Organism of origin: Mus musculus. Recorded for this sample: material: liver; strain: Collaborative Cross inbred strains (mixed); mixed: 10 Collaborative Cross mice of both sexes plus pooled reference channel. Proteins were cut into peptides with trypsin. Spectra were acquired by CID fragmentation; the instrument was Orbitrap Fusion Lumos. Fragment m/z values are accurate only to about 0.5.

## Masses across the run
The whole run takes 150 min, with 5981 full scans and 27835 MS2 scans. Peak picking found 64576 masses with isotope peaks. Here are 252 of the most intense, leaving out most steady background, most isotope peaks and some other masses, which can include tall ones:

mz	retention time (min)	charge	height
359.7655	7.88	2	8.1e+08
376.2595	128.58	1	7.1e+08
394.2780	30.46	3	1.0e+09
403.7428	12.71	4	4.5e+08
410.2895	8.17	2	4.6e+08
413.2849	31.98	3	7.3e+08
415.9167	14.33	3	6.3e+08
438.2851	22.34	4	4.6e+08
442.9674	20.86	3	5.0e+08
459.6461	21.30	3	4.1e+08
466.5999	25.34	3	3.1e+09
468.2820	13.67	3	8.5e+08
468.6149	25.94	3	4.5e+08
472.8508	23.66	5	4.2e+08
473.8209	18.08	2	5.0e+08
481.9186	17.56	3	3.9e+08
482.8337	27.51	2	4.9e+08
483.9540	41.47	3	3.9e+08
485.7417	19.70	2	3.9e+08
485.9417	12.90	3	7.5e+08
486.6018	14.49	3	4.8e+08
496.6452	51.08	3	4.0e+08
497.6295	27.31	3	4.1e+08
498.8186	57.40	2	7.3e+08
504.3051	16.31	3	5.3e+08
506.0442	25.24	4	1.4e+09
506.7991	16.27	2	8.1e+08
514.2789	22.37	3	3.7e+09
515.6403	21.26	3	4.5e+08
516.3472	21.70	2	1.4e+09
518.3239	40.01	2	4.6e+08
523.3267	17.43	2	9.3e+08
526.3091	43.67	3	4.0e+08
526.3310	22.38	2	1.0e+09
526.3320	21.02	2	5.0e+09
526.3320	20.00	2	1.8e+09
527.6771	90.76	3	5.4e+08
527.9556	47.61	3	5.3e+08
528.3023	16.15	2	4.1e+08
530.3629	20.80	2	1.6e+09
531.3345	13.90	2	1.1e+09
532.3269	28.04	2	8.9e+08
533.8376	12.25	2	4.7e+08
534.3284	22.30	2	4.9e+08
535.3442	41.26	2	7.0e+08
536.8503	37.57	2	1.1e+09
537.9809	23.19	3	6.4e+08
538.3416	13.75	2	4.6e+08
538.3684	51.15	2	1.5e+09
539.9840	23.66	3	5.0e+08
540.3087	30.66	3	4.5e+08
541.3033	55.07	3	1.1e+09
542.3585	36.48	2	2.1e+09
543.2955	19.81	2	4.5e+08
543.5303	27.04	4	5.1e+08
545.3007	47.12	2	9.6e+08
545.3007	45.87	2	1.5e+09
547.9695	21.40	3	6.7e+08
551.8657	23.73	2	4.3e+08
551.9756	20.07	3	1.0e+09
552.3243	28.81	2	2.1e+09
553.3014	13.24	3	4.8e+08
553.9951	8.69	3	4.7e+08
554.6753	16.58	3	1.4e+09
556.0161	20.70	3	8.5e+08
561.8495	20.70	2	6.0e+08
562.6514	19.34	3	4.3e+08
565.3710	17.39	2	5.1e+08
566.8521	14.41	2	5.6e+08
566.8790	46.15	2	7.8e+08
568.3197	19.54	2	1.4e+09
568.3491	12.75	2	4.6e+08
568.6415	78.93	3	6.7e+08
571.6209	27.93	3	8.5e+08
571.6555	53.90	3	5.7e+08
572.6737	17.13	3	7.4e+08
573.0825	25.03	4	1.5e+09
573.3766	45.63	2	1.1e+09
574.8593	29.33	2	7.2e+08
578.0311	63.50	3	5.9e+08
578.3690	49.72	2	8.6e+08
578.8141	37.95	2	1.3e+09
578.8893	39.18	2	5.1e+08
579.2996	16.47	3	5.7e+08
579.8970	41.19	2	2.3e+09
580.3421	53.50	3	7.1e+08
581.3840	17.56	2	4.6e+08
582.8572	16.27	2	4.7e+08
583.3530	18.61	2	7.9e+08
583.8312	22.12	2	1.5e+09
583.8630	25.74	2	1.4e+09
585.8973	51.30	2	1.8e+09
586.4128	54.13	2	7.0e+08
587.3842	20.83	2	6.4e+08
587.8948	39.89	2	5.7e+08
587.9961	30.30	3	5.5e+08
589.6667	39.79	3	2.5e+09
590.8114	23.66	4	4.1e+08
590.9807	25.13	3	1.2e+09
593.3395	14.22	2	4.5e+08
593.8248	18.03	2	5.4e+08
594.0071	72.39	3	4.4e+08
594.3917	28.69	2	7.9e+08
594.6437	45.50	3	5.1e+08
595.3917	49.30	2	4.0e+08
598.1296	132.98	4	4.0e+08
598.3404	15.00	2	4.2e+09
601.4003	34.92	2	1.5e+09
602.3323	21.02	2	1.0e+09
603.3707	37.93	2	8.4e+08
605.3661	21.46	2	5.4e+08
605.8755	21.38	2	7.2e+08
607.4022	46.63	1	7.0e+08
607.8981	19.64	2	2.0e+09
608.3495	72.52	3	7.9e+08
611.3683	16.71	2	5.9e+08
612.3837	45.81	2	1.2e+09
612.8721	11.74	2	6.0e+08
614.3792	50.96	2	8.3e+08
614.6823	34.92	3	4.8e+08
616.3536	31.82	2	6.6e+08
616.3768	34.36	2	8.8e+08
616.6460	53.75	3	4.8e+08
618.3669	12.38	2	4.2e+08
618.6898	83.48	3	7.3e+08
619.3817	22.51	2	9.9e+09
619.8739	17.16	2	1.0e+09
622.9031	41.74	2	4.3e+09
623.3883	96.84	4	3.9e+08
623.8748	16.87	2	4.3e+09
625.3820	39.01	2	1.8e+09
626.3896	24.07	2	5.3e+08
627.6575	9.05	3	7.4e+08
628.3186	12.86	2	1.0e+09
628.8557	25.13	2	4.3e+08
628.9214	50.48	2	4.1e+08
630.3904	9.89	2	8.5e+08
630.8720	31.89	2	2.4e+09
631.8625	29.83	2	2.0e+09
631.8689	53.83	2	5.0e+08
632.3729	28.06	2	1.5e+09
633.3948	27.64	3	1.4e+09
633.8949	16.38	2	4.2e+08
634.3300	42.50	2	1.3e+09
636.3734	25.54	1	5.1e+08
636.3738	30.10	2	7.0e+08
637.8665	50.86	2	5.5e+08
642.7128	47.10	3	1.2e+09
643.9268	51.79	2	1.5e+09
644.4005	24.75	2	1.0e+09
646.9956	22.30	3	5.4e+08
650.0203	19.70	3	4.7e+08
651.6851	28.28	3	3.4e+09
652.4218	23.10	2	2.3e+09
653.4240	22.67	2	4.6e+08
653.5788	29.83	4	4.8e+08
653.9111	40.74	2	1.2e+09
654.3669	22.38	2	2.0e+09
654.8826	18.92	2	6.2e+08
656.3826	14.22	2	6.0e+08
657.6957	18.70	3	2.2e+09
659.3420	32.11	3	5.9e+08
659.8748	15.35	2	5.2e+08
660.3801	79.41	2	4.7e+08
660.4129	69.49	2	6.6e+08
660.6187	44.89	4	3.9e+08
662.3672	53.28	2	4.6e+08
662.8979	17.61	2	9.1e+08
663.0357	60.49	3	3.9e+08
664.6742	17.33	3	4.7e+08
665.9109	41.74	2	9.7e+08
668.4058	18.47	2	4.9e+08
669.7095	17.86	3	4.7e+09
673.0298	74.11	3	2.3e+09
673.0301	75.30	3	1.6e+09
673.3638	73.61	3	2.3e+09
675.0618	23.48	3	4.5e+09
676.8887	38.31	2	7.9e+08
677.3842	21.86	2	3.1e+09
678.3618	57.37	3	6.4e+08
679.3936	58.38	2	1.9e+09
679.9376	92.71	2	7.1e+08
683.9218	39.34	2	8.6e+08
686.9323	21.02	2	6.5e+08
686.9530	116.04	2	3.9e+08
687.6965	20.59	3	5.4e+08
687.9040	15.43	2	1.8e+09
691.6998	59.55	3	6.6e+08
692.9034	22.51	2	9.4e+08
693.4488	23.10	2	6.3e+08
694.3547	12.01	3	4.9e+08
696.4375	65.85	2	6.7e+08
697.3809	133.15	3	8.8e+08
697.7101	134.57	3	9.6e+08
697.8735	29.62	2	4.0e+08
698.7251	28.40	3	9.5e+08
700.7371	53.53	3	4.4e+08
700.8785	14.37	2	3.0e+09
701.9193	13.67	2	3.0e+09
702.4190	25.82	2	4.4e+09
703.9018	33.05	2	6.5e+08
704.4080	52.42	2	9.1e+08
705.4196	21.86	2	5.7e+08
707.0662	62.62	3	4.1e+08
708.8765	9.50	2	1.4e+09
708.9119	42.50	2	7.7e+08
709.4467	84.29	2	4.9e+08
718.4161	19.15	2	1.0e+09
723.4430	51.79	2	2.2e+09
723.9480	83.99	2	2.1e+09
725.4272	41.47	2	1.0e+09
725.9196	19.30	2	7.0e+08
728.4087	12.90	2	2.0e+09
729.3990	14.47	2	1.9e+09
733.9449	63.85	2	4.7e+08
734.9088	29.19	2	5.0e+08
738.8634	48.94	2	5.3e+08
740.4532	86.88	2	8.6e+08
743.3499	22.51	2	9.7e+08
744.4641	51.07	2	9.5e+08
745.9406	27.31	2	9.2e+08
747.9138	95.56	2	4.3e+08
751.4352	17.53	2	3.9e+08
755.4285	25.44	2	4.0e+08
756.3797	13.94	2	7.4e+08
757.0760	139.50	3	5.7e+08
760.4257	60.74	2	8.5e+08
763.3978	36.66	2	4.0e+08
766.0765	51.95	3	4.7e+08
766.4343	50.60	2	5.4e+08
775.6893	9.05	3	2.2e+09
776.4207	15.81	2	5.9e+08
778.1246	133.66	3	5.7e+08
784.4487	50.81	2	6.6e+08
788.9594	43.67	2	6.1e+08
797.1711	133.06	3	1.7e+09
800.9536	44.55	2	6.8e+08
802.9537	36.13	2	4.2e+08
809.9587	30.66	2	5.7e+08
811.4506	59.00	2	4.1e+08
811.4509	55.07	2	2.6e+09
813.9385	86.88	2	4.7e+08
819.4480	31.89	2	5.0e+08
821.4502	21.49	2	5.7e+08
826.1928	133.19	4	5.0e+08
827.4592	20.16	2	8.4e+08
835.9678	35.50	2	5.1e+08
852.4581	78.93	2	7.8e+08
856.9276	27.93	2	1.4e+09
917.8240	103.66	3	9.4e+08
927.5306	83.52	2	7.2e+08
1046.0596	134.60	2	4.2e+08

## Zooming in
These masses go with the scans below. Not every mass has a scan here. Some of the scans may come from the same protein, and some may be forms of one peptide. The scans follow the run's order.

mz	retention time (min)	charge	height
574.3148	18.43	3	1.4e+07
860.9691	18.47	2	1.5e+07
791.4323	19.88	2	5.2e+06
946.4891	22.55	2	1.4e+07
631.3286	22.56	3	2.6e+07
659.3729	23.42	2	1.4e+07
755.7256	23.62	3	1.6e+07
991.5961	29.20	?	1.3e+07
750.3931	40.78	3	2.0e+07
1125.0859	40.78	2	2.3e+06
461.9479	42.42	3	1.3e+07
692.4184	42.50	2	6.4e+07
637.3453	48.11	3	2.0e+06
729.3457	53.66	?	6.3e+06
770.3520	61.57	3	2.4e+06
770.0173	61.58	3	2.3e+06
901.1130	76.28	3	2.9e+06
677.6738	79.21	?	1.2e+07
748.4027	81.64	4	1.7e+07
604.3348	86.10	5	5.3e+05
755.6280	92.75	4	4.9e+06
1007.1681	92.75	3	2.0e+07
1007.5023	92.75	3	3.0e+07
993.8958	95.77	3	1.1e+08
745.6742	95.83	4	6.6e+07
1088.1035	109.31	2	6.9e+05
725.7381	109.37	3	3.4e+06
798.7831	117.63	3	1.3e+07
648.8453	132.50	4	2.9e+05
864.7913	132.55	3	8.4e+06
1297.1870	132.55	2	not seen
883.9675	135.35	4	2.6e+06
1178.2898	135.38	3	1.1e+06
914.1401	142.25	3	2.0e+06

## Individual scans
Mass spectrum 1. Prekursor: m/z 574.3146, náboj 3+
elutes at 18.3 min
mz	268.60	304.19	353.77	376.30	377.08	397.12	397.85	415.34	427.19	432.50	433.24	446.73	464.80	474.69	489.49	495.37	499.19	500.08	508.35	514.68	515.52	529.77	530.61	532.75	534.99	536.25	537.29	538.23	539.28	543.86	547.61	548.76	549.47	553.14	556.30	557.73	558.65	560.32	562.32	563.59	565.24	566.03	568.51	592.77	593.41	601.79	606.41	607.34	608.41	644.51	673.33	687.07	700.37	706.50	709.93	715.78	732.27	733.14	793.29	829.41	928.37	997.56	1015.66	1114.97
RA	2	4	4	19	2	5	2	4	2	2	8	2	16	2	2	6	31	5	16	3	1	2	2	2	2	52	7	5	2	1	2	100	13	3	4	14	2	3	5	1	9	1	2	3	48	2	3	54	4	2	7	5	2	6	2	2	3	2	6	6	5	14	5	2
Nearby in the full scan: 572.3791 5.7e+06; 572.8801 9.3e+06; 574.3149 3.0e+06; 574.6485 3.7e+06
Interpreted peaks:
376.30	y1
536.25	y2
607.34	y3
304.19	y3++
557.73	b7++
593.41	b8++
673.33	b9++
548.76	b7-H2O++
537.29	y2 isotope
608.41	y3 isotope
Rank 1: (+229.16)-DMFQLHIAC(+57.02)K(+229.16)
Probability: 85%
Protein: Phosphatidylinositol-3,5-bisphosphate 3-phosphatase MTMR4 (Mtmr4, Q91XS1)

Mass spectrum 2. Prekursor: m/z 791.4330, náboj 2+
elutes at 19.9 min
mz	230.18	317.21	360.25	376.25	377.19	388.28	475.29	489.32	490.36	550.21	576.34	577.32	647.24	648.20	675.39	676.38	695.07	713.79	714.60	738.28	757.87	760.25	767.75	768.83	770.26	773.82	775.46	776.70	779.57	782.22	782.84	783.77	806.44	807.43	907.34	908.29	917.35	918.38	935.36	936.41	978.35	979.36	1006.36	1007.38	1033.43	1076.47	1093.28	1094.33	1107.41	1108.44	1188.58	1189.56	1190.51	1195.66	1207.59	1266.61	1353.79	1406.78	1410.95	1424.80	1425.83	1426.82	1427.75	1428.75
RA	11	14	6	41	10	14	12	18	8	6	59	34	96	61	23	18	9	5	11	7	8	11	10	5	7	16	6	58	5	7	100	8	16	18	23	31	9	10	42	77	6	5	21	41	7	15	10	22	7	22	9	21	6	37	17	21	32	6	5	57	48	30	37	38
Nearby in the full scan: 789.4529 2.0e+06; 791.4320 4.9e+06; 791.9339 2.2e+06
Interpreted peaks:
376.25	y1
489.32	y2
576.34	y3
675.39	y4
806.44	y5
935.36	y6
1107.41	y8
317.21	b1
388.28	b2
475.29	b3
647.24	b5
907.34	b7
1006.36	b8
918.38	y6-NH3
1033.43	y7-NH3
1188.58	b10-H2O
360.25	a2
978.35	a8
782.84	prec-H2O++
377.19	y1 isotope
490.36	y2 isotope
Rank 1: (+229.16)-SASGDEMVSLK(+229.16)
Probability: 99%
Protein: Heat shock protein HSP 90-alpha (Hsp90aa1, P07901)

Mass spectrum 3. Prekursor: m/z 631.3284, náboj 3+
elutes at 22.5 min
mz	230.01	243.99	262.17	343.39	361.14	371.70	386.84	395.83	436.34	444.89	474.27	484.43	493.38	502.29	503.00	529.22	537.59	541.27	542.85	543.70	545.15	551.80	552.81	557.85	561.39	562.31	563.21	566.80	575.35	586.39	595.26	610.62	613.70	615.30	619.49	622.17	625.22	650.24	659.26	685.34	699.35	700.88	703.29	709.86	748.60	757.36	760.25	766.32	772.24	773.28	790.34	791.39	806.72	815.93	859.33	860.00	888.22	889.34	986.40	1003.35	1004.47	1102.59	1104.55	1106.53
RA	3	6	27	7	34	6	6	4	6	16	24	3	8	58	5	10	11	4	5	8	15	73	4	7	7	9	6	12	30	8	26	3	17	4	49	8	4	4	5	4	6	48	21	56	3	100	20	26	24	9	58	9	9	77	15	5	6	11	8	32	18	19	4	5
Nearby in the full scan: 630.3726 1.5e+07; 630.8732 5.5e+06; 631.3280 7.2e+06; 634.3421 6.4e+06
Interpreted peaks:
262.17	y2
361.14	y3
474.27	y4
575.35	y5
703.29	y6
790.34	y7
395.83	y7++
889.34	y8
503.00	y9++
566.80	y10++
545.15	b2
760.25	b4
1003.35	b6
1102.59	b7
551.80	b7++
595.26	b8++
659.26	b9++
709.86	b10++
766.32	b11++
815.93	b12++
859.33	b13++
243.99	y2-H2O
685.34	y6-H2O
557.85	y10-H2O++
986.40	b6-NH3
542.85	b7-H2O++
586.39	b8-H2O++
650.24	b9-H2O++
700.88	b10-H2O++
757.36	b11-H2O++
444.89	b5++ or y8++
791.39	y7 isotope
Rank 1: (+229.16)-WESQQDVSQTLVSR
Probability: 99%
Protein: Kinesin family member 13B (Kif13b, A0A286YCV9)

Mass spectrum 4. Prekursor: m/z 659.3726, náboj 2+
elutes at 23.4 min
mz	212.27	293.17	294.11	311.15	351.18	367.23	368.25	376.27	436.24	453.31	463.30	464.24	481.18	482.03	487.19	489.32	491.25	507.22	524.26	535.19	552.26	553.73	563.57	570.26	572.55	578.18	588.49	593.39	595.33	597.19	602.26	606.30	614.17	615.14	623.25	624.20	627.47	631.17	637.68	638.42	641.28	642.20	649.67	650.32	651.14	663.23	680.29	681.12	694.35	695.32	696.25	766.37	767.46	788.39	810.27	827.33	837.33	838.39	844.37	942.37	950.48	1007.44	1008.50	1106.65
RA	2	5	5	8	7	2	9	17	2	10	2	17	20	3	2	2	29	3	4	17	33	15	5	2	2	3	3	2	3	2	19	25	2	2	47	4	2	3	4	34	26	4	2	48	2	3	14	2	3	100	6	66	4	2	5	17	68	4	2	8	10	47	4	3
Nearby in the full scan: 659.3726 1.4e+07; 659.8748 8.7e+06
Interpreted peaks:
376.27	y1
491.25	y2
638.42	y3
695.32	y4
766.37	y5
837.33	y6
950.48	y7
1007.44	y8
1106.65	y9
553.73	y9++
602.26	y10++
311.15	b3
368.25	b4
481.18	b5
552.26	b6
623.25	b7
680.29	b8
827.33	b9
942.37	b10
293.17	b3-H2O
351.18	b4-NH3
463.30	b5-H2O
464.24	b5-NH3
535.19	b6-NH3
606.30	b7-NH3
663.23	b8-NH3
810.27	b9-NH3
453.31	a5
524.26	a6
595.33	a7
650.32	prec-H2O++
482.03	b5 isotope
624.20	b7 isotope
681.12	b8 isotope
696.25	y4 isotope
767.46	y5 isotope
838.39	y6 isotope
1008.50	y8 isotope
Rank 1: NPVGIAAGFDK(+229.16)
Probability: 99%
Protein: Dihydroorotate dehydrogenase (quinone), mitochondrial (Dhodh, O35435)

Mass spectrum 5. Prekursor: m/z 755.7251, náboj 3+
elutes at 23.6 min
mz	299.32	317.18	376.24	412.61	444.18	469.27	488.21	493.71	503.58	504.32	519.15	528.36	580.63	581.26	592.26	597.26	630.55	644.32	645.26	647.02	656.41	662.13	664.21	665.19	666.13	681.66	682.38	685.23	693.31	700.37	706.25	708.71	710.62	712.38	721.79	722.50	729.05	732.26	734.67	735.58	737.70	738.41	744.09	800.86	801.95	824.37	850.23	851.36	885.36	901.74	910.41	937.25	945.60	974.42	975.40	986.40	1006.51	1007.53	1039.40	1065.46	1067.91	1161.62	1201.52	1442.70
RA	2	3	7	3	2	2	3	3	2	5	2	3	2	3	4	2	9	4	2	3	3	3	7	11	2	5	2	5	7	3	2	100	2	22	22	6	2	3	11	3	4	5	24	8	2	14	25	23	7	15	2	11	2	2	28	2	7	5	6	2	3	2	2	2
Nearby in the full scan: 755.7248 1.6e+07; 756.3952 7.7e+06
Interpreted peaks:
317.18	y3
850.23	y8
1006.51	y9
444.18	b2
644.32	b4
974.42	b7
630.55	b10++
708.71	b11++
800.86	b13++
901.74	b15++
975.40	b16++
645.26	b4 isotope
1007.53	y9 isotope
Rank 1: (+229.16)-TITVSQDEGVRPSTTM(+15.99)QGL
Probability: 99%
Protein: 3-ketoacyl-CoA thiolase A, peroxisomal (Acaa1a, Q921H8) (or a close relative)

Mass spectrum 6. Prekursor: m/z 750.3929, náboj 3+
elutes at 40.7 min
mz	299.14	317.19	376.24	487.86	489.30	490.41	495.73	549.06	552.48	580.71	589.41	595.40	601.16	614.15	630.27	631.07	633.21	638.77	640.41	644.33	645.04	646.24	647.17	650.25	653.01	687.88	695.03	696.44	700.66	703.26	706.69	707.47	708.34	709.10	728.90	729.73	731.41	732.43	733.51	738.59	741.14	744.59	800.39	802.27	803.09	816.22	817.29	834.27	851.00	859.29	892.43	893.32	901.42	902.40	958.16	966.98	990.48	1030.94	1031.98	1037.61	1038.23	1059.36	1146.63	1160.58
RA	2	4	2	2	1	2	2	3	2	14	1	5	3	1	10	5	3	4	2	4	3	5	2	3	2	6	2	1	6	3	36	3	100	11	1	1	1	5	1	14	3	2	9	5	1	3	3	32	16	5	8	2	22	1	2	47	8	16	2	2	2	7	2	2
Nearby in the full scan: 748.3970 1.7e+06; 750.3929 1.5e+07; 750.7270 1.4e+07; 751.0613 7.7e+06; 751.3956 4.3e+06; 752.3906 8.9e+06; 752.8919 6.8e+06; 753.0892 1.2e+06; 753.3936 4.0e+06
Relative to scan 5, the neutral mass is about 16.00 Da lighter. Recurring here: that scan's b4, b10++, b11++, b13++, b15++ and y3. Shifted by that mass, divided by the ion's charge: that scan's b16++ to 966.98, y8 to 834.27, y9 to 990.48.
Interpreted peaks:
317.19	y3
549.06	y5
650.25	y6
834.27	y8
990.48	y9
495.73	y9++
1146.63	y11
644.33	b4
859.29	b6
1160.58	b9
580.71	b9++
630.27	b10++
708.34	b11++
800.39	b13++
851.00	b14++
901.42	b15++
966.98	b16++
1030.94	b17++
1059.36	b18++
299.14	y3-H2O
633.21	y6-NH3
816.22	y8-H2O
817.29	y8-NH3
Rank 1: (+229.16)-TITVSQDEGVRPSTTMQGL
Probability: 99%
Protein: 3-ketoacyl-CoA thiolase A, peroxisomal (Acaa1a, Q921H8) (or a close relative)

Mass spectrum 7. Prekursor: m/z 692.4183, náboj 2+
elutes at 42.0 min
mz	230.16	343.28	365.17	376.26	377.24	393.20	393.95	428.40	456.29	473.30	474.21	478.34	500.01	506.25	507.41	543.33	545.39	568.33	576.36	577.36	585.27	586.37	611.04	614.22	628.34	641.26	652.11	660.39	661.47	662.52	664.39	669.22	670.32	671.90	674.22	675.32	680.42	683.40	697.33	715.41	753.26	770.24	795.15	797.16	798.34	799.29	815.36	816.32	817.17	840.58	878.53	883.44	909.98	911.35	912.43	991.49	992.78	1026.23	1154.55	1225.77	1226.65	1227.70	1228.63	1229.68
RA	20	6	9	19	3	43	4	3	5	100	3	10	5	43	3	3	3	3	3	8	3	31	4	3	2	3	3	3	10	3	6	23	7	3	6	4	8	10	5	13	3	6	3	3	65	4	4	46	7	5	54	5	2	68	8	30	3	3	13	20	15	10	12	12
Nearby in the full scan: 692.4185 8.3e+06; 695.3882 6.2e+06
Interpreted peaks:
376.26	y1
473.30	y2
586.37	y3
715.41	y4
878.53	y5
991.49	y6
393.20	b1
506.25	b2
669.22	b3
798.34	b4
911.35	b5
456.29	y2-NH3
568.33	y3-H2O
697.33	y4-H2O
365.17	a1
478.34	a2
641.26	a3
883.44	a5
683.40	prec-H2O++
377.24	y1 isotope
474.21	y2 isotope
507.41	b2 isotope
670.32	b3 isotope
799.29	b4 isotope
912.43	b5 isotope
Rank 1: (+229.16)-YIYELPK(+229.16)
Probability: 99%
Protein: UDP-glucuronosyltransferase (Ugt2b34, Q8K154)

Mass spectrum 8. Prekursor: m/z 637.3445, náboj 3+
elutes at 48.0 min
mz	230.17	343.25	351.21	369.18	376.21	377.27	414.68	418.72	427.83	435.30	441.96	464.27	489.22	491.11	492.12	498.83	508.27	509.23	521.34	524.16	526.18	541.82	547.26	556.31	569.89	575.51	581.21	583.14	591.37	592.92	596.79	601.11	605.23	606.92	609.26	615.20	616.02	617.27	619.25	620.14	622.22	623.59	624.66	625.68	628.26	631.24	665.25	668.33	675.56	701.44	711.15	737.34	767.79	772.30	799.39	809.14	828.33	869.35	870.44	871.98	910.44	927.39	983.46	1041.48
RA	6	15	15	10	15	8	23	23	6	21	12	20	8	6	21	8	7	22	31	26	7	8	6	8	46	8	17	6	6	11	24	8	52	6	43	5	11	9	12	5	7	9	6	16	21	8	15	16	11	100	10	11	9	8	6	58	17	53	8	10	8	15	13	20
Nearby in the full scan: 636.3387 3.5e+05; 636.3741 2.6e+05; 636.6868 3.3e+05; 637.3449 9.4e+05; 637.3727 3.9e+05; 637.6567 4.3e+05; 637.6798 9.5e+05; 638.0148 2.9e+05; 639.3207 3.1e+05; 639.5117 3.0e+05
Interpreted peaks:
547.26	y5
701.44	y7
351.21	y7++
772.30	y8
869.35	y9
435.30	y9++
983.46	y10
492.12	y10++
541.82	y11++
622.22	y12++
343.25	b1
668.33	b4
828.33	b5
927.39	b6
1041.48	b7
521.34	b7++
569.89	b8++
605.23	b9++
809.14	b14-H2O++
509.23	a3
631.24	prec-H2O+++
870.44	y9 isotope
Rank 1: (+229.16)-LPPMC(+57.02)VNPAPGGTITR
Probability: 99%
Protein: ATP-dependent RNA helicase DHX30 (Dhx30, Q99PU8)

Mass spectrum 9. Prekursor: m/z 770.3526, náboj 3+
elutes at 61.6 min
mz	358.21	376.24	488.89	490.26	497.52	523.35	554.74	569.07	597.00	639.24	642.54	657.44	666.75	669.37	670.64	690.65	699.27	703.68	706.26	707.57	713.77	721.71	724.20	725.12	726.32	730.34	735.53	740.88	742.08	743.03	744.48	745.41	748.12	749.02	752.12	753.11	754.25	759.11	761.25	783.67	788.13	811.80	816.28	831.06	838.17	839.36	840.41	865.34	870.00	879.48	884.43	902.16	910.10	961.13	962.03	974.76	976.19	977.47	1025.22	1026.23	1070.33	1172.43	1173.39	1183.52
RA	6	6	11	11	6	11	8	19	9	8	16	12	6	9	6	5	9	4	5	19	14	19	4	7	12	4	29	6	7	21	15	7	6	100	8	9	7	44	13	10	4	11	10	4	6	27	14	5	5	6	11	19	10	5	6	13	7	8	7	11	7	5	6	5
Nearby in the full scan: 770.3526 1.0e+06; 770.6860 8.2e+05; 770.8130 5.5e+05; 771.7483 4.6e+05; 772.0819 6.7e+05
Interpreted peaks:
752.12	y6
1172.43	y9
666.75	y10++
488.89	b6++
569.07	b7++
642.54	b8++
490.26	y4 or b2
726.32	b9-H2O++ or y11-H2O++
735.53	b9++ or y11++
839.36	y7 or b5
910.10	b12++ or y14++
Rank 1: (+229.16)-IFAYDHC(+57.02)FWSM(+15.99)DESVR selected as M+1
Probability: 99%
Protein: Kinesin family member 13B (Kif13b, A0A286YCV9)

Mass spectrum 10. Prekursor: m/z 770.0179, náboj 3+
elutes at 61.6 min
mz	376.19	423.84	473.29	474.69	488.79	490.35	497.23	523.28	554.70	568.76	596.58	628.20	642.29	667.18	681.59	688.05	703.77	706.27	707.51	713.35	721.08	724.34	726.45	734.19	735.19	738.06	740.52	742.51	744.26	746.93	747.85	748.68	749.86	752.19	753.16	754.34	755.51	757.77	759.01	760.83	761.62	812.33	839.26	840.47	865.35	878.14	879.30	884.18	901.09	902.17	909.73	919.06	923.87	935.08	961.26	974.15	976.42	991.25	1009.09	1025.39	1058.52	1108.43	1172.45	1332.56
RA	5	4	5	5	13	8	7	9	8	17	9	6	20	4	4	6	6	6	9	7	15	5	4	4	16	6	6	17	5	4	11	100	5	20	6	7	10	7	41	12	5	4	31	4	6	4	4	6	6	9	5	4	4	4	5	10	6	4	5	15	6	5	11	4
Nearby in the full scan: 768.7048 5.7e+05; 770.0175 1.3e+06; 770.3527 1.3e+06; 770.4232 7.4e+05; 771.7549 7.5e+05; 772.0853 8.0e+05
Interpreted peaks:
752.19	y6
839.26	y7
1025.39	y8
1172.45	y9
1332.56	y10
724.34	b4
976.42	b6
488.79	b6++
568.76	b7++
642.29	b8++
734.19	y6-H2O
706.27	b4-H2O
490.35	b2 or y4
974.15	b13++ or y15-H2O++
753.16	y6 isotope
Rank 1: (+229.16)-IFAYDHC(+57.02)FWSM(+15.99)DESVR
Probability: 99%
Protein: Kinesin family member 13B (Kif13b, A0A286YCV9)

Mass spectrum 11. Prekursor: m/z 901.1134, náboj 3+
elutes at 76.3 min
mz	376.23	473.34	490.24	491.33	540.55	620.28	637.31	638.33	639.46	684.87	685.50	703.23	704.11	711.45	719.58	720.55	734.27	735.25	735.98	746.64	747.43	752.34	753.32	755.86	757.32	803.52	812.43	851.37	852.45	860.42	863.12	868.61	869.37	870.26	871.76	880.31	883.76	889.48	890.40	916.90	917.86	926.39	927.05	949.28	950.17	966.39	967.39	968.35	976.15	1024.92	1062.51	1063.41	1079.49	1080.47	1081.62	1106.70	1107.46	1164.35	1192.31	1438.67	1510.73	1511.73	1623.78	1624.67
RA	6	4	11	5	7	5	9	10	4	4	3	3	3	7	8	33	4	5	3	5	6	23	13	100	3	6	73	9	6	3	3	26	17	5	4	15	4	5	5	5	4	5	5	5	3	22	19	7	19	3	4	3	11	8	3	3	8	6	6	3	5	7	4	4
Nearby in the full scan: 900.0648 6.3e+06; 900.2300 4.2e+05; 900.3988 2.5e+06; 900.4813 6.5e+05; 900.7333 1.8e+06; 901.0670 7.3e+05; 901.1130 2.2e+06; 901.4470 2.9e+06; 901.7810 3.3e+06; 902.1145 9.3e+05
Interpreted peaks:
376.23	y1
490.24	y2
637.31	y3
752.34	y4
851.37	y5
966.39	y6
1079.49	y7
1623.78	y12
812.43	y12++
703.23	b5
1438.67	b11
868.61	b14++
620.28	y3-NH3
734.27	y4-H2O
1062.51	y7-NH3
916.90	b15-H2O++
491.33	y2 isotope
753.32	y4 isotope
852.45	y5 isotope
1063.41	y7-NH3 isotope
1080.47	y7 isotope
1624.67	y12 isotope
Rank 1: (+229.16)-VSADTC(+57.02)NTC(+57.02)EAALLDVDFNK(+229.16)
Probability: 99%
Protein: DNA topoisomerase 3-beta-1 (Top3b, Q9Z321)

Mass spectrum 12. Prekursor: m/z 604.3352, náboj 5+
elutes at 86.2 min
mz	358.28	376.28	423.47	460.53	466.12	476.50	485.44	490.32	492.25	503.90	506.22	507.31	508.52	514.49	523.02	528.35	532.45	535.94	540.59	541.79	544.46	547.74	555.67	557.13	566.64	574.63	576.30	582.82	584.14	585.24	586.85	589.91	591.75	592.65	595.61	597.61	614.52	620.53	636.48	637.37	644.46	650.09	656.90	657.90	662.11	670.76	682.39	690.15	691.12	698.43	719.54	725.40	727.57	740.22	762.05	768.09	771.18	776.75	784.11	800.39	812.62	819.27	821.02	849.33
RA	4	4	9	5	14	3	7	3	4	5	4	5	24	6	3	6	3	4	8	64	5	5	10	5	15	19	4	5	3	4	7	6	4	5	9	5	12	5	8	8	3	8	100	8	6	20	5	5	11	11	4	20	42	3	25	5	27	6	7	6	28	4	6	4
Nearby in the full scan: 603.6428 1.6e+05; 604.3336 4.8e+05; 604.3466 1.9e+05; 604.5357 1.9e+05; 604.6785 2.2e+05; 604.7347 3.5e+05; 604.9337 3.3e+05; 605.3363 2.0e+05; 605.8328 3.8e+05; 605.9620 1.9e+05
Interpreted peaks:
492.25	y4
423.47	y9++
670.76	b8++
Rank 1: (+229.16)-LK(+229.16)PEQLGDISVGNVLEPGAGAVM(+15.99)AR and a sodium ion in place of a proton (+21.982 Da), position not fixed by the fragments
Probability: 30%
Protein: 3-ketoacyl-CoA thiolase A, peroxisomal (Acaa1a, Q921H8), if the peptide is right

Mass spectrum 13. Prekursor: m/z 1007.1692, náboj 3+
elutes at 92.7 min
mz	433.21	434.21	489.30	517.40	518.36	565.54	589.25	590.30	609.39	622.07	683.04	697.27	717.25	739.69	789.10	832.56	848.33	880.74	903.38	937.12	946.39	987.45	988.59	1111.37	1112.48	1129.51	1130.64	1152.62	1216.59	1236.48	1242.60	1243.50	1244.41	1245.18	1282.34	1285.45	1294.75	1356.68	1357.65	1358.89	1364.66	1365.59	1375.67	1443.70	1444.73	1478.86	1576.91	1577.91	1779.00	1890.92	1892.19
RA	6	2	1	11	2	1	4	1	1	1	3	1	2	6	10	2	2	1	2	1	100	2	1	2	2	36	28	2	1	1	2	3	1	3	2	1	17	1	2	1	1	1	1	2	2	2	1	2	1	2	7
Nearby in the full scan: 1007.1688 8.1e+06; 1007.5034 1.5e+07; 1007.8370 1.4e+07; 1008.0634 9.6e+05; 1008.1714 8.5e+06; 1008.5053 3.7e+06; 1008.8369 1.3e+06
Interpreted peaks:
433.21	y3
589.25	y5
1129.51	y10
1242.60	y11
517.40	b3
987.45	b8
1364.66	b11
683.04	b11++
789.10	b13++
1890.92	b16
946.39	b16++
434.21	y3 isotope
518.36	b3 isotope
590.30	y5 isotope
988.59	b8 isotope
1130.64	y10 isotope
1365.59	b11 isotope
Rank 1: (+229.16)-SSIPGC(+57.02)GVTFEIVSNIPEDAQGVEER
Probability: 90%
Protein: Kinesin family member 13B (Kif13b, A0A286YCV9)

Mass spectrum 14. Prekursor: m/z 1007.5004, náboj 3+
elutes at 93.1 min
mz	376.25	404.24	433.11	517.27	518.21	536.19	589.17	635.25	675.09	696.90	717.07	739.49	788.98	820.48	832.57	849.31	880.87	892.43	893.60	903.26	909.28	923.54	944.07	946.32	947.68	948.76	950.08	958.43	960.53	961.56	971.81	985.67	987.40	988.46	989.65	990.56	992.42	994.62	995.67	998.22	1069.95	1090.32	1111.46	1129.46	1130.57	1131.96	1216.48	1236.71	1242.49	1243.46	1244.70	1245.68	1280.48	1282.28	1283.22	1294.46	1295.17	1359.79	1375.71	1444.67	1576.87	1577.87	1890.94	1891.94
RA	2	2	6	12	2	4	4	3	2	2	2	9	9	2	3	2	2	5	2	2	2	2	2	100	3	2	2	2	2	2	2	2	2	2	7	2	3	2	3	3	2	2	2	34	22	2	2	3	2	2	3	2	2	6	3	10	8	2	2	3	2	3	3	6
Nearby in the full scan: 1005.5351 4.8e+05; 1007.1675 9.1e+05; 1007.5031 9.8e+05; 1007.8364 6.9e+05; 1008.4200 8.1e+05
Interpreted peaks:
433.11	y3
589.17	y5
903.26	y8
1129.46	y10
1242.49	y11
404.24	b2
517.27	b3
739.49	b12++
1576.87	b13
788.98	b13++
832.57	b14++
1890.94	b16
946.32	b16++
1244.70	b22++
1294.46	b23++
1111.46	y10-H2O
376.25	a2
518.21	b3 isotope
1130.57	y10 isotope
1243.46	y11 isotope
1577.87	b13 isotope
Rank 1: (+229.16)-SSIPGC(+57.02)GVTFEIVSNIPEDAQGVEER selected as M+1
Probability: 80%
Other candidates: (+229.16)-SSIPGC(+57.02)GVTFEIVSN(+0.98)IPEDAQGVEER, 10%
Protein: Kinesin family member 13B (Kif13b, A0A286YCV9)

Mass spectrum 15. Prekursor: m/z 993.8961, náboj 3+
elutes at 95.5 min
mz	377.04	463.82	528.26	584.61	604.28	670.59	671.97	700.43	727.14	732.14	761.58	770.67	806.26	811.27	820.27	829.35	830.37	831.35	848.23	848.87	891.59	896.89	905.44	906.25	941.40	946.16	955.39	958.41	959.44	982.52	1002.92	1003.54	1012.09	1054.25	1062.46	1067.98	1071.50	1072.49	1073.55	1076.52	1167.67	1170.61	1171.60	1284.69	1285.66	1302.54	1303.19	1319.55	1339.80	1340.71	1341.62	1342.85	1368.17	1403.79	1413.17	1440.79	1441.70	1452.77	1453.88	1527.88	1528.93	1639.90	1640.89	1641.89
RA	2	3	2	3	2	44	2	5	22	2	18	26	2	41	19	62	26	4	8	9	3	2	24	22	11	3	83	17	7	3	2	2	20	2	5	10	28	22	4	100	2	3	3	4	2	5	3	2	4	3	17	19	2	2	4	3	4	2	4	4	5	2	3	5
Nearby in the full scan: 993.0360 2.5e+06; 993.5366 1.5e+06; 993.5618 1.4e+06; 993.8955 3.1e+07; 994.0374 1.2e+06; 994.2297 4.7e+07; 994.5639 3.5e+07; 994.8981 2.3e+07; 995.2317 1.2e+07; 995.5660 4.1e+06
Interpreted peaks:
377.04	y3
604.28	y6
829.35	y9
958.41	y10
1071.50	y11
1170.61	y12
1284.69	y13
1341.62	y14
1440.79	y15
1527.88	y16
1640.89	y17
700.43	b2
463.82	b4++
1167.67	b6
1339.80	b8
670.59	b8++
1452.77	b9
727.14	b9++
770.67	b10++
820.27	b11++
848.87	b12++
905.44	b13++
955.39	b14++
1012.09	b15++
1076.52	b16++
811.27	y9-H2O
941.40	y10-NH3
761.58	b10-H2O++
946.16	b14-H2O++
830.37	y9 isotope
959.44	y10 isotope
1072.49	y11 isotope
1171.60	y12 isotope
1285.66	y13 isotope
1340.71	b8 isotope
1528.93	y16 isotope
Rank 1: (+229.16)-LK(+229.16)PEQLGDISVGNVLEPGAGAVMAR
Probability: 99%
Protein: 3-ketoacyl-CoA thiolase A, peroxisomal (Acaa1a, Q921H8)

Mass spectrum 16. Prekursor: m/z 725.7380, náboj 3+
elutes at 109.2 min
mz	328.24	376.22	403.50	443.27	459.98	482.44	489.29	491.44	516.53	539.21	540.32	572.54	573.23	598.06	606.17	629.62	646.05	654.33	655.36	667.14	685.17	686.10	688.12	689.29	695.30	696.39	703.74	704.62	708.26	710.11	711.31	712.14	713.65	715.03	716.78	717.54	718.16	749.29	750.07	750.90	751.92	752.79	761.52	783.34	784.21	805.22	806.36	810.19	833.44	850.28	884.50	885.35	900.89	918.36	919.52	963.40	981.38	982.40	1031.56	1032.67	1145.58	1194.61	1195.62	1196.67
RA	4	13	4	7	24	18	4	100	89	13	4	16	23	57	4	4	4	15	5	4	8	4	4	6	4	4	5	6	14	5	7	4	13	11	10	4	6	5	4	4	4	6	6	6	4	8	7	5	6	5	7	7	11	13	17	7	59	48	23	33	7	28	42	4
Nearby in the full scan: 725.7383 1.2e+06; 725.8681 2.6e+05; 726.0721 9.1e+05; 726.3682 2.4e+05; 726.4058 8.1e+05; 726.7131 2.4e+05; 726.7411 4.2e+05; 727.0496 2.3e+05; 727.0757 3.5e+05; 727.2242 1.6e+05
Interpreted peaks:
376.22	y1
539.21	y2
654.33	y3
783.34	y4
884.50	y5
981.38	y6
491.44	y6++
573.23	y7++
918.36	b6
459.98	b6++
1031.56	b7
516.53	b7++
1194.61	b8
598.06	b8++
761.52	b11++
900.89	b13++
963.40	y6-H2O
540.32	y2 isotope
655.36	y3 isotope
784.21	y4 isotope
Rank 1: (+229.16)-ELYLGLLYPTEDYK(+229.16)
Probability: 99%
Protein: Trafficking protein particle complex subunit 2-like protein (Trappc2l, Q9JME7)

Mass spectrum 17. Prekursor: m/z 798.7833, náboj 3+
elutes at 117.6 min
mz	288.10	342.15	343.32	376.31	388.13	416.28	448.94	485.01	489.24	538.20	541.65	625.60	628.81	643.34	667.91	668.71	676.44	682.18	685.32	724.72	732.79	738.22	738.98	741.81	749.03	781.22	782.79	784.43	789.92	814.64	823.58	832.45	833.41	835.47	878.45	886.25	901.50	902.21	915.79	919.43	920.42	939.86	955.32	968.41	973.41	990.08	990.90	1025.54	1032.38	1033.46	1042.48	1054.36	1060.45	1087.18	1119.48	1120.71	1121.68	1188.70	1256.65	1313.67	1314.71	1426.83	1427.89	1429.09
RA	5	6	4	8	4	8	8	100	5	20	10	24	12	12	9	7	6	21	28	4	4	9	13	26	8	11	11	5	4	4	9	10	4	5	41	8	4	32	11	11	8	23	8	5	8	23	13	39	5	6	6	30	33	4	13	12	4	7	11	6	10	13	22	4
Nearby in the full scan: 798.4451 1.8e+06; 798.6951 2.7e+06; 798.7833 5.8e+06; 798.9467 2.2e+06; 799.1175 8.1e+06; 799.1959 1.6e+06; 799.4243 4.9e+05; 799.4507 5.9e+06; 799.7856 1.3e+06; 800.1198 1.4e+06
Interpreted peaks:
288.10	y2
832.45	y6
919.43	y7
1032.38	y8
1313.67	y11
1426.83	y12
416.28	b2
685.32	b4
968.41	b7
485.01	b7++
541.65	b8++
625.60	b10++
682.18	b11++
1054.36	b17++
901.50	y7-H2O
835.47	b6-H2O
823.58	b14-H2O++
388.13	a2
833.41	y6 isotope
920.42	y7 isotope
Rank 1: (+229.16)-GELRPADLPAIISTWQELR
Probability: 99%
Protein: Serine--tRNA ligase, mitochondrial (Sars2, Q9JJL8)

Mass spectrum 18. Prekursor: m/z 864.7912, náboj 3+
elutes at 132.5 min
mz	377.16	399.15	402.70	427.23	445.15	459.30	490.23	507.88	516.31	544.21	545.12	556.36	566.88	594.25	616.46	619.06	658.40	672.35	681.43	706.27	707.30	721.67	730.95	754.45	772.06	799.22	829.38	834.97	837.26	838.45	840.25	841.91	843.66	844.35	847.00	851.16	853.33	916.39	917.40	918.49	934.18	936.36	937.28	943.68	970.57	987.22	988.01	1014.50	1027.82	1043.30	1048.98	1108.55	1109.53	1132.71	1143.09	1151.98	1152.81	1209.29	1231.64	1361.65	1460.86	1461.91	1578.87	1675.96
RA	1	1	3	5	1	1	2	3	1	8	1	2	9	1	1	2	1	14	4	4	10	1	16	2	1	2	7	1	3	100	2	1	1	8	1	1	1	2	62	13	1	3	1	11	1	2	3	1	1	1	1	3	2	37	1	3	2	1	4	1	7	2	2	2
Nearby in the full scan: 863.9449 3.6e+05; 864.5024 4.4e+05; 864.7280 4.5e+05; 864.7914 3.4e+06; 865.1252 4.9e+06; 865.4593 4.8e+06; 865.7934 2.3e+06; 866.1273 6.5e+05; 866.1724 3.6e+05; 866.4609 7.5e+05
Interpreted peaks:
619.06	y5
706.27	y6
837.26	y7
936.36	y8
1132.71	y10
566.88	y10++
1231.64	y11
1578.87	y14
838.45	y15++
943.68	y17++
707.30	b5
402.70	b6++
917.40	b7
507.88	b8++
681.43	b11++
1460.86	b12
730.95	b12++
988.01	b17++
1108.55	b19++
1151.98	b20++
672.35	b11-H2O++
918.49	b7 isotope
937.28	y8 isotope
1461.91	b12 isotope
Rank 1: (+229.16)-YSGGLPLPPSYVPVVMSELSDR
Probability: 99%
Protein: UDP-glucuronosyltransferase (Ugt2b34, Q8K154)

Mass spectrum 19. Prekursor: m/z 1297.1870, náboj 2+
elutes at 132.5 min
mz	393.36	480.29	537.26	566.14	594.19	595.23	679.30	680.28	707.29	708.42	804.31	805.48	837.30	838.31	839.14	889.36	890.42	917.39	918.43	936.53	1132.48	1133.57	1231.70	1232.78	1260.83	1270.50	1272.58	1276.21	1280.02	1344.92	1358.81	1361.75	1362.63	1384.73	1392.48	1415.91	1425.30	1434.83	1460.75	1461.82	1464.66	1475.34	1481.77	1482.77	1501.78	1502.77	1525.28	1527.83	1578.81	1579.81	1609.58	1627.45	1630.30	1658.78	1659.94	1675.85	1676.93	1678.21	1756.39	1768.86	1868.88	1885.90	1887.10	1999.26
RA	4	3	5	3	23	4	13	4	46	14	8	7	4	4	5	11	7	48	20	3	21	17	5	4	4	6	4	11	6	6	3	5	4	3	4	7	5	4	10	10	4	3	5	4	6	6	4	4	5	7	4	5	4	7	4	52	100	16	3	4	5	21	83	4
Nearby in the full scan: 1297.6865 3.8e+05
Interpreted peaks:
837.30	y7
936.53	y8
1132.48	y10
1231.70	y11
1481.77	y13
1578.81	y14
1675.85	y15
838.31	y15++
1885.90	y17
480.29	b2
537.26	b3
594.19	b4
707.29	b5
804.31	b6
917.39	b7
1361.75	b11
1460.75	b12
1887.10	b16
1464.66	y13-NH3
1658.78	y15-NH3
566.14	a4
679.30	a5
889.36	a7
595.23	b4 isotope
708.42	b5 isotope
918.43	b7 isotope
1133.57	y10 isotope
1232.78	y11 isotope
1362.63	b11 isotope
1461.82	b12 isotope
1482.77	y13 isotope
1659.94	y15-NH3 isotope
Rank 1: (+229.16)-YSGGLPLPPSYVPVVMSELSDR selected as M+1
Probability: 99%
Protein: UDP-glucuronosyltransferase (Ugt2b34, Q8K154)

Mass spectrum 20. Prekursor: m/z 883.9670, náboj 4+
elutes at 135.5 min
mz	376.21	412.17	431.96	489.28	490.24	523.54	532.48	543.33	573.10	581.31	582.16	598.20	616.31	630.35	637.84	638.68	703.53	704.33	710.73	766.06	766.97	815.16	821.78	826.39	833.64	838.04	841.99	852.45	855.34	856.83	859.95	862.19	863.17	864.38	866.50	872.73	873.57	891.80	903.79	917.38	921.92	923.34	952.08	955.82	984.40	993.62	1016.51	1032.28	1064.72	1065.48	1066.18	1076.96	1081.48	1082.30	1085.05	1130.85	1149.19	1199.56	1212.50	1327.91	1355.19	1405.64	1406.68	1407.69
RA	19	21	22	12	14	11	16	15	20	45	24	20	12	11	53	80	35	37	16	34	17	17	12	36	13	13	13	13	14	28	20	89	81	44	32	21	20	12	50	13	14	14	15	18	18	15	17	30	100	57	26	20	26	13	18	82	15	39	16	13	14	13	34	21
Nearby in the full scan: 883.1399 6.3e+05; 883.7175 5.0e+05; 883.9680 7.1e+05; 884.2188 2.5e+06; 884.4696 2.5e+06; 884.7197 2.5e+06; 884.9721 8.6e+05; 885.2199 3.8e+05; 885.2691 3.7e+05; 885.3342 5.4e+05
Interpreted peaks:
376.21	y1
862.19	y5
431.96	y5++
766.06	y11++
923.34	y14++
1016.51	y15++
1064.72	y16++
543.33	b3
630.35	b4
1405.64	b11
Rank 1: (+229.16)-TVISPGFTEIMPWQSVPLEESLPTC(+57.02)QK(+229.16)
Probability: 90%
Protein: DNA topoisomerase 3-beta-1 (Top3b, Q9Z321)

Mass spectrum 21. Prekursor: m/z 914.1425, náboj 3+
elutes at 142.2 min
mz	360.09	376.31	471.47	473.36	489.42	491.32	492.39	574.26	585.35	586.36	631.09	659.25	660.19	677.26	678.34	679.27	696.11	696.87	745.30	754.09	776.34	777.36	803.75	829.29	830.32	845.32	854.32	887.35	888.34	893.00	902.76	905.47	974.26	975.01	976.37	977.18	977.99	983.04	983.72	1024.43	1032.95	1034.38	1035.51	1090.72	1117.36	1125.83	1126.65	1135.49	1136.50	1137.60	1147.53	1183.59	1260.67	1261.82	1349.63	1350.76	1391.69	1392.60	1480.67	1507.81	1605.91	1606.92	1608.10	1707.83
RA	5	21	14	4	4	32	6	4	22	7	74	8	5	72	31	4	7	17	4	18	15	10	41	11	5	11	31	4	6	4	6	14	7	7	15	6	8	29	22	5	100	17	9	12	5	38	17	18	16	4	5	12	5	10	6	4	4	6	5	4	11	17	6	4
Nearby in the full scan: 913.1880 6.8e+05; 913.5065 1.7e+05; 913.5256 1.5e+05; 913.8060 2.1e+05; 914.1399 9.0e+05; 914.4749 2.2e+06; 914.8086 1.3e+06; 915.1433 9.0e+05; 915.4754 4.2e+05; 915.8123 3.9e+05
Interpreted peaks:
376.31	y1
491.32	y2
677.26	y3
776.34	y4
905.47	y5
1034.38	y6
1135.49	y7
1349.63	y9
1480.67	y10
1707.83	y12
471.47	b3
585.35	b4
829.29	b6
976.37	b7
1147.53	b9
1260.67	b10
631.09	b10++
1391.69	b11
754.09	b12++
1605.91	b13
803.75	b13++
983.04	b16++
1032.95	b17++
1125.83	b18++
473.36	y2-H2O
659.25	y3-H2O
887.35	y5-H2O
888.34	y5-NH3
854.32	y12++ or b14++
492.39	y2 isotope
586.36	b4 isotope
678.34	y3 isotope
777.36	y4 isotope
830.32	b6 isotope
977.18	b7 isotope
1035.51	y6 isotope
1350.76	y9 isotope
Rank 1: (+229.16)-AAVNPFFGNLMDVTEEVWDK(+229.16)
Probability: 99%
Protein: Dehydrogenase/reductase SDR family member 4 (Dhrs4, Q99LB2)

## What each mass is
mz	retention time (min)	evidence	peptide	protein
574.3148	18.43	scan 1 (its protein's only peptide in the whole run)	(+229.16)-DMFQLHIAC(+57.02)K(+229.16)	Mtmr4 (rests on one peptide)
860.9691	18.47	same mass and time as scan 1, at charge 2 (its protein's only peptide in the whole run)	(+229.16)-DMFQLHIAC(+57.02)K(+229.16)	Mtmr4 (rests on one peptide)
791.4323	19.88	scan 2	(+229.16)-SASGDEMVSLK(+229.16)	Hsp90aa1
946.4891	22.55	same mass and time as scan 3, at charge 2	(+229.16)-WESQQDVSQTLVSR	Kif13b
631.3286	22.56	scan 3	(+229.16)-WESQQDVSQTLVSR	Kif13b
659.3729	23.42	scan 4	NPVGIAAGFDK(+229.16)	Dhodh
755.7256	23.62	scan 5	(+229.16)-TITVSQDEGVRPSTTM(+15.99)QGL	Acaa1a (or a close relative)
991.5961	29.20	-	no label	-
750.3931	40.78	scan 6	(+229.16)-TITVSQDEGVRPSTTMQGL	Acaa1a (or a close relative)
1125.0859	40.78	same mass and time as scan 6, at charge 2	(+229.16)-TITVSQDEGVRPSTTMQGL	Acaa1a (or a close relative)
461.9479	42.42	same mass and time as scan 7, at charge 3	(+229.16)-YIYELPK(+229.16)	Ugt2b34
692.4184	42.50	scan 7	(+229.16)-YIYELPK(+229.16)	Ugt2b34
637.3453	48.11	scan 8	(+229.16)-LPPMC(+57.02)VNPAPGGTITR	Dhx30
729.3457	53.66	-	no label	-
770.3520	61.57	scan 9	(+229.16)-IFAYDHC(+57.02)FWSM(+15.99)DESVR selected as M+1	Kif13b
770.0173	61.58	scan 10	(+229.16)-IFAYDHC(+57.02)FWSM(+15.99)DESVR	Kif13b
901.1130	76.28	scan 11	(+229.16)-VSADTC(+57.02)NTC(+57.02)EAALLDVDFNK(+229.16)	Top3b
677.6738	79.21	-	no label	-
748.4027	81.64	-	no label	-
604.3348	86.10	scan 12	(+229.16)-LK(+229.16)PEQLGDISVGNVLEPGAGAVM(+15.99)AR plus a sodium ion in place of a proton (+21.982 Da), site not determined (only a guess)	Acaa1a, if the peptide is right
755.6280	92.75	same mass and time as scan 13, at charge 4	(+229.16)-SSIPGC(+57.02)GVTFEIVSNIPEDAQGVEER	Kif13b
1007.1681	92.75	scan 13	(+229.16)-SSIPGC(+57.02)GVTFEIVSNIPEDAQGVEER	Kif13b
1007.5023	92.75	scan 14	(+229.16)-SSIPGC(+57.02)GVTFEIVSNIPEDAQGVEER selected as M+1 (modification uncertain)	Kif13b
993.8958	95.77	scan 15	(+229.16)-LK(+229.16)PEQLGDISVGNVLEPGAGAVMAR	Acaa1a
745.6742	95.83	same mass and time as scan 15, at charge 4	(+229.16)-LK(+229.16)PEQLGDISVGNVLEPGAGAVMAR	Acaa1a
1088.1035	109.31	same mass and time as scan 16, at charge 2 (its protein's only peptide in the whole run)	(+229.16)-ELYLGLLYPTEDYK(+229.16)	Trappc2l (rests on one peptide)
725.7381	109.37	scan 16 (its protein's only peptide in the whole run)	(+229.16)-ELYLGLLYPTEDYK(+229.16)	Trappc2l (rests on one peptide)
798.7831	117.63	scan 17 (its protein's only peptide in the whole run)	(+229.16)-GELRPADLPAIISTWQELR	Sars2 (rests on one peptide)
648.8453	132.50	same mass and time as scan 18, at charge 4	(+229.16)-YSGGLPLPPSYVPVVMSELSDR	Ugt2b34
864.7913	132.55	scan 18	(+229.16)-YSGGLPLPPSYVPVVMSELSDR	Ugt2b34
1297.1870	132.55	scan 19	(+229.16)-YSGGLPLPPSYVPVVMSELSDR selected as M+1	Ugt2b34
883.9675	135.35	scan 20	(+229.16)-TVISPGFTEIMPWQSVPLEESLPTC(+57.02)QK(+229.16)	Top3b
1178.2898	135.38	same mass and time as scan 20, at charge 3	(+229.16)-TVISPGFTEIMPWQSVPLEESLPTC(+57.02)QK(+229.16)	Top3b
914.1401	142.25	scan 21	(+229.16)-AAVNPFFGNLMDVTEEVWDK(+229.16)	Dhrs4

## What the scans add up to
- Scans 3, 9, 10, 13 and 14: 3 peptides of Kinesin family member 13B (Kif13b, A0A286YCV9). These scans cover residues 55-70, 1292-1317 and 1407-1420 of its 1847 residues.
- Scans 5, 6 and 15: 2 peptides of 3-ketoacyl-CoA thiolase A, peroxisomal (Acaa1a, Q921H8). These scans cover residues 78-102 and 239-257 of its 424 residues. 1 of the peptides could also come from a close relative. Scan 12 may belong here too.
- Scans 7, 18 and 19: 2 peptides of UDP-glucuronosyltransferase (Ugt2b34, Q8K154). These scans cover residues 99-105 and 186-207 of its 532 residues.
- Scans 11 and 20: 2 peptides of DNA topoisomerase 3-beta-1 (Top3b, Q9Z321). These scans cover residues 446-472 and 766-785 of its 862 residues.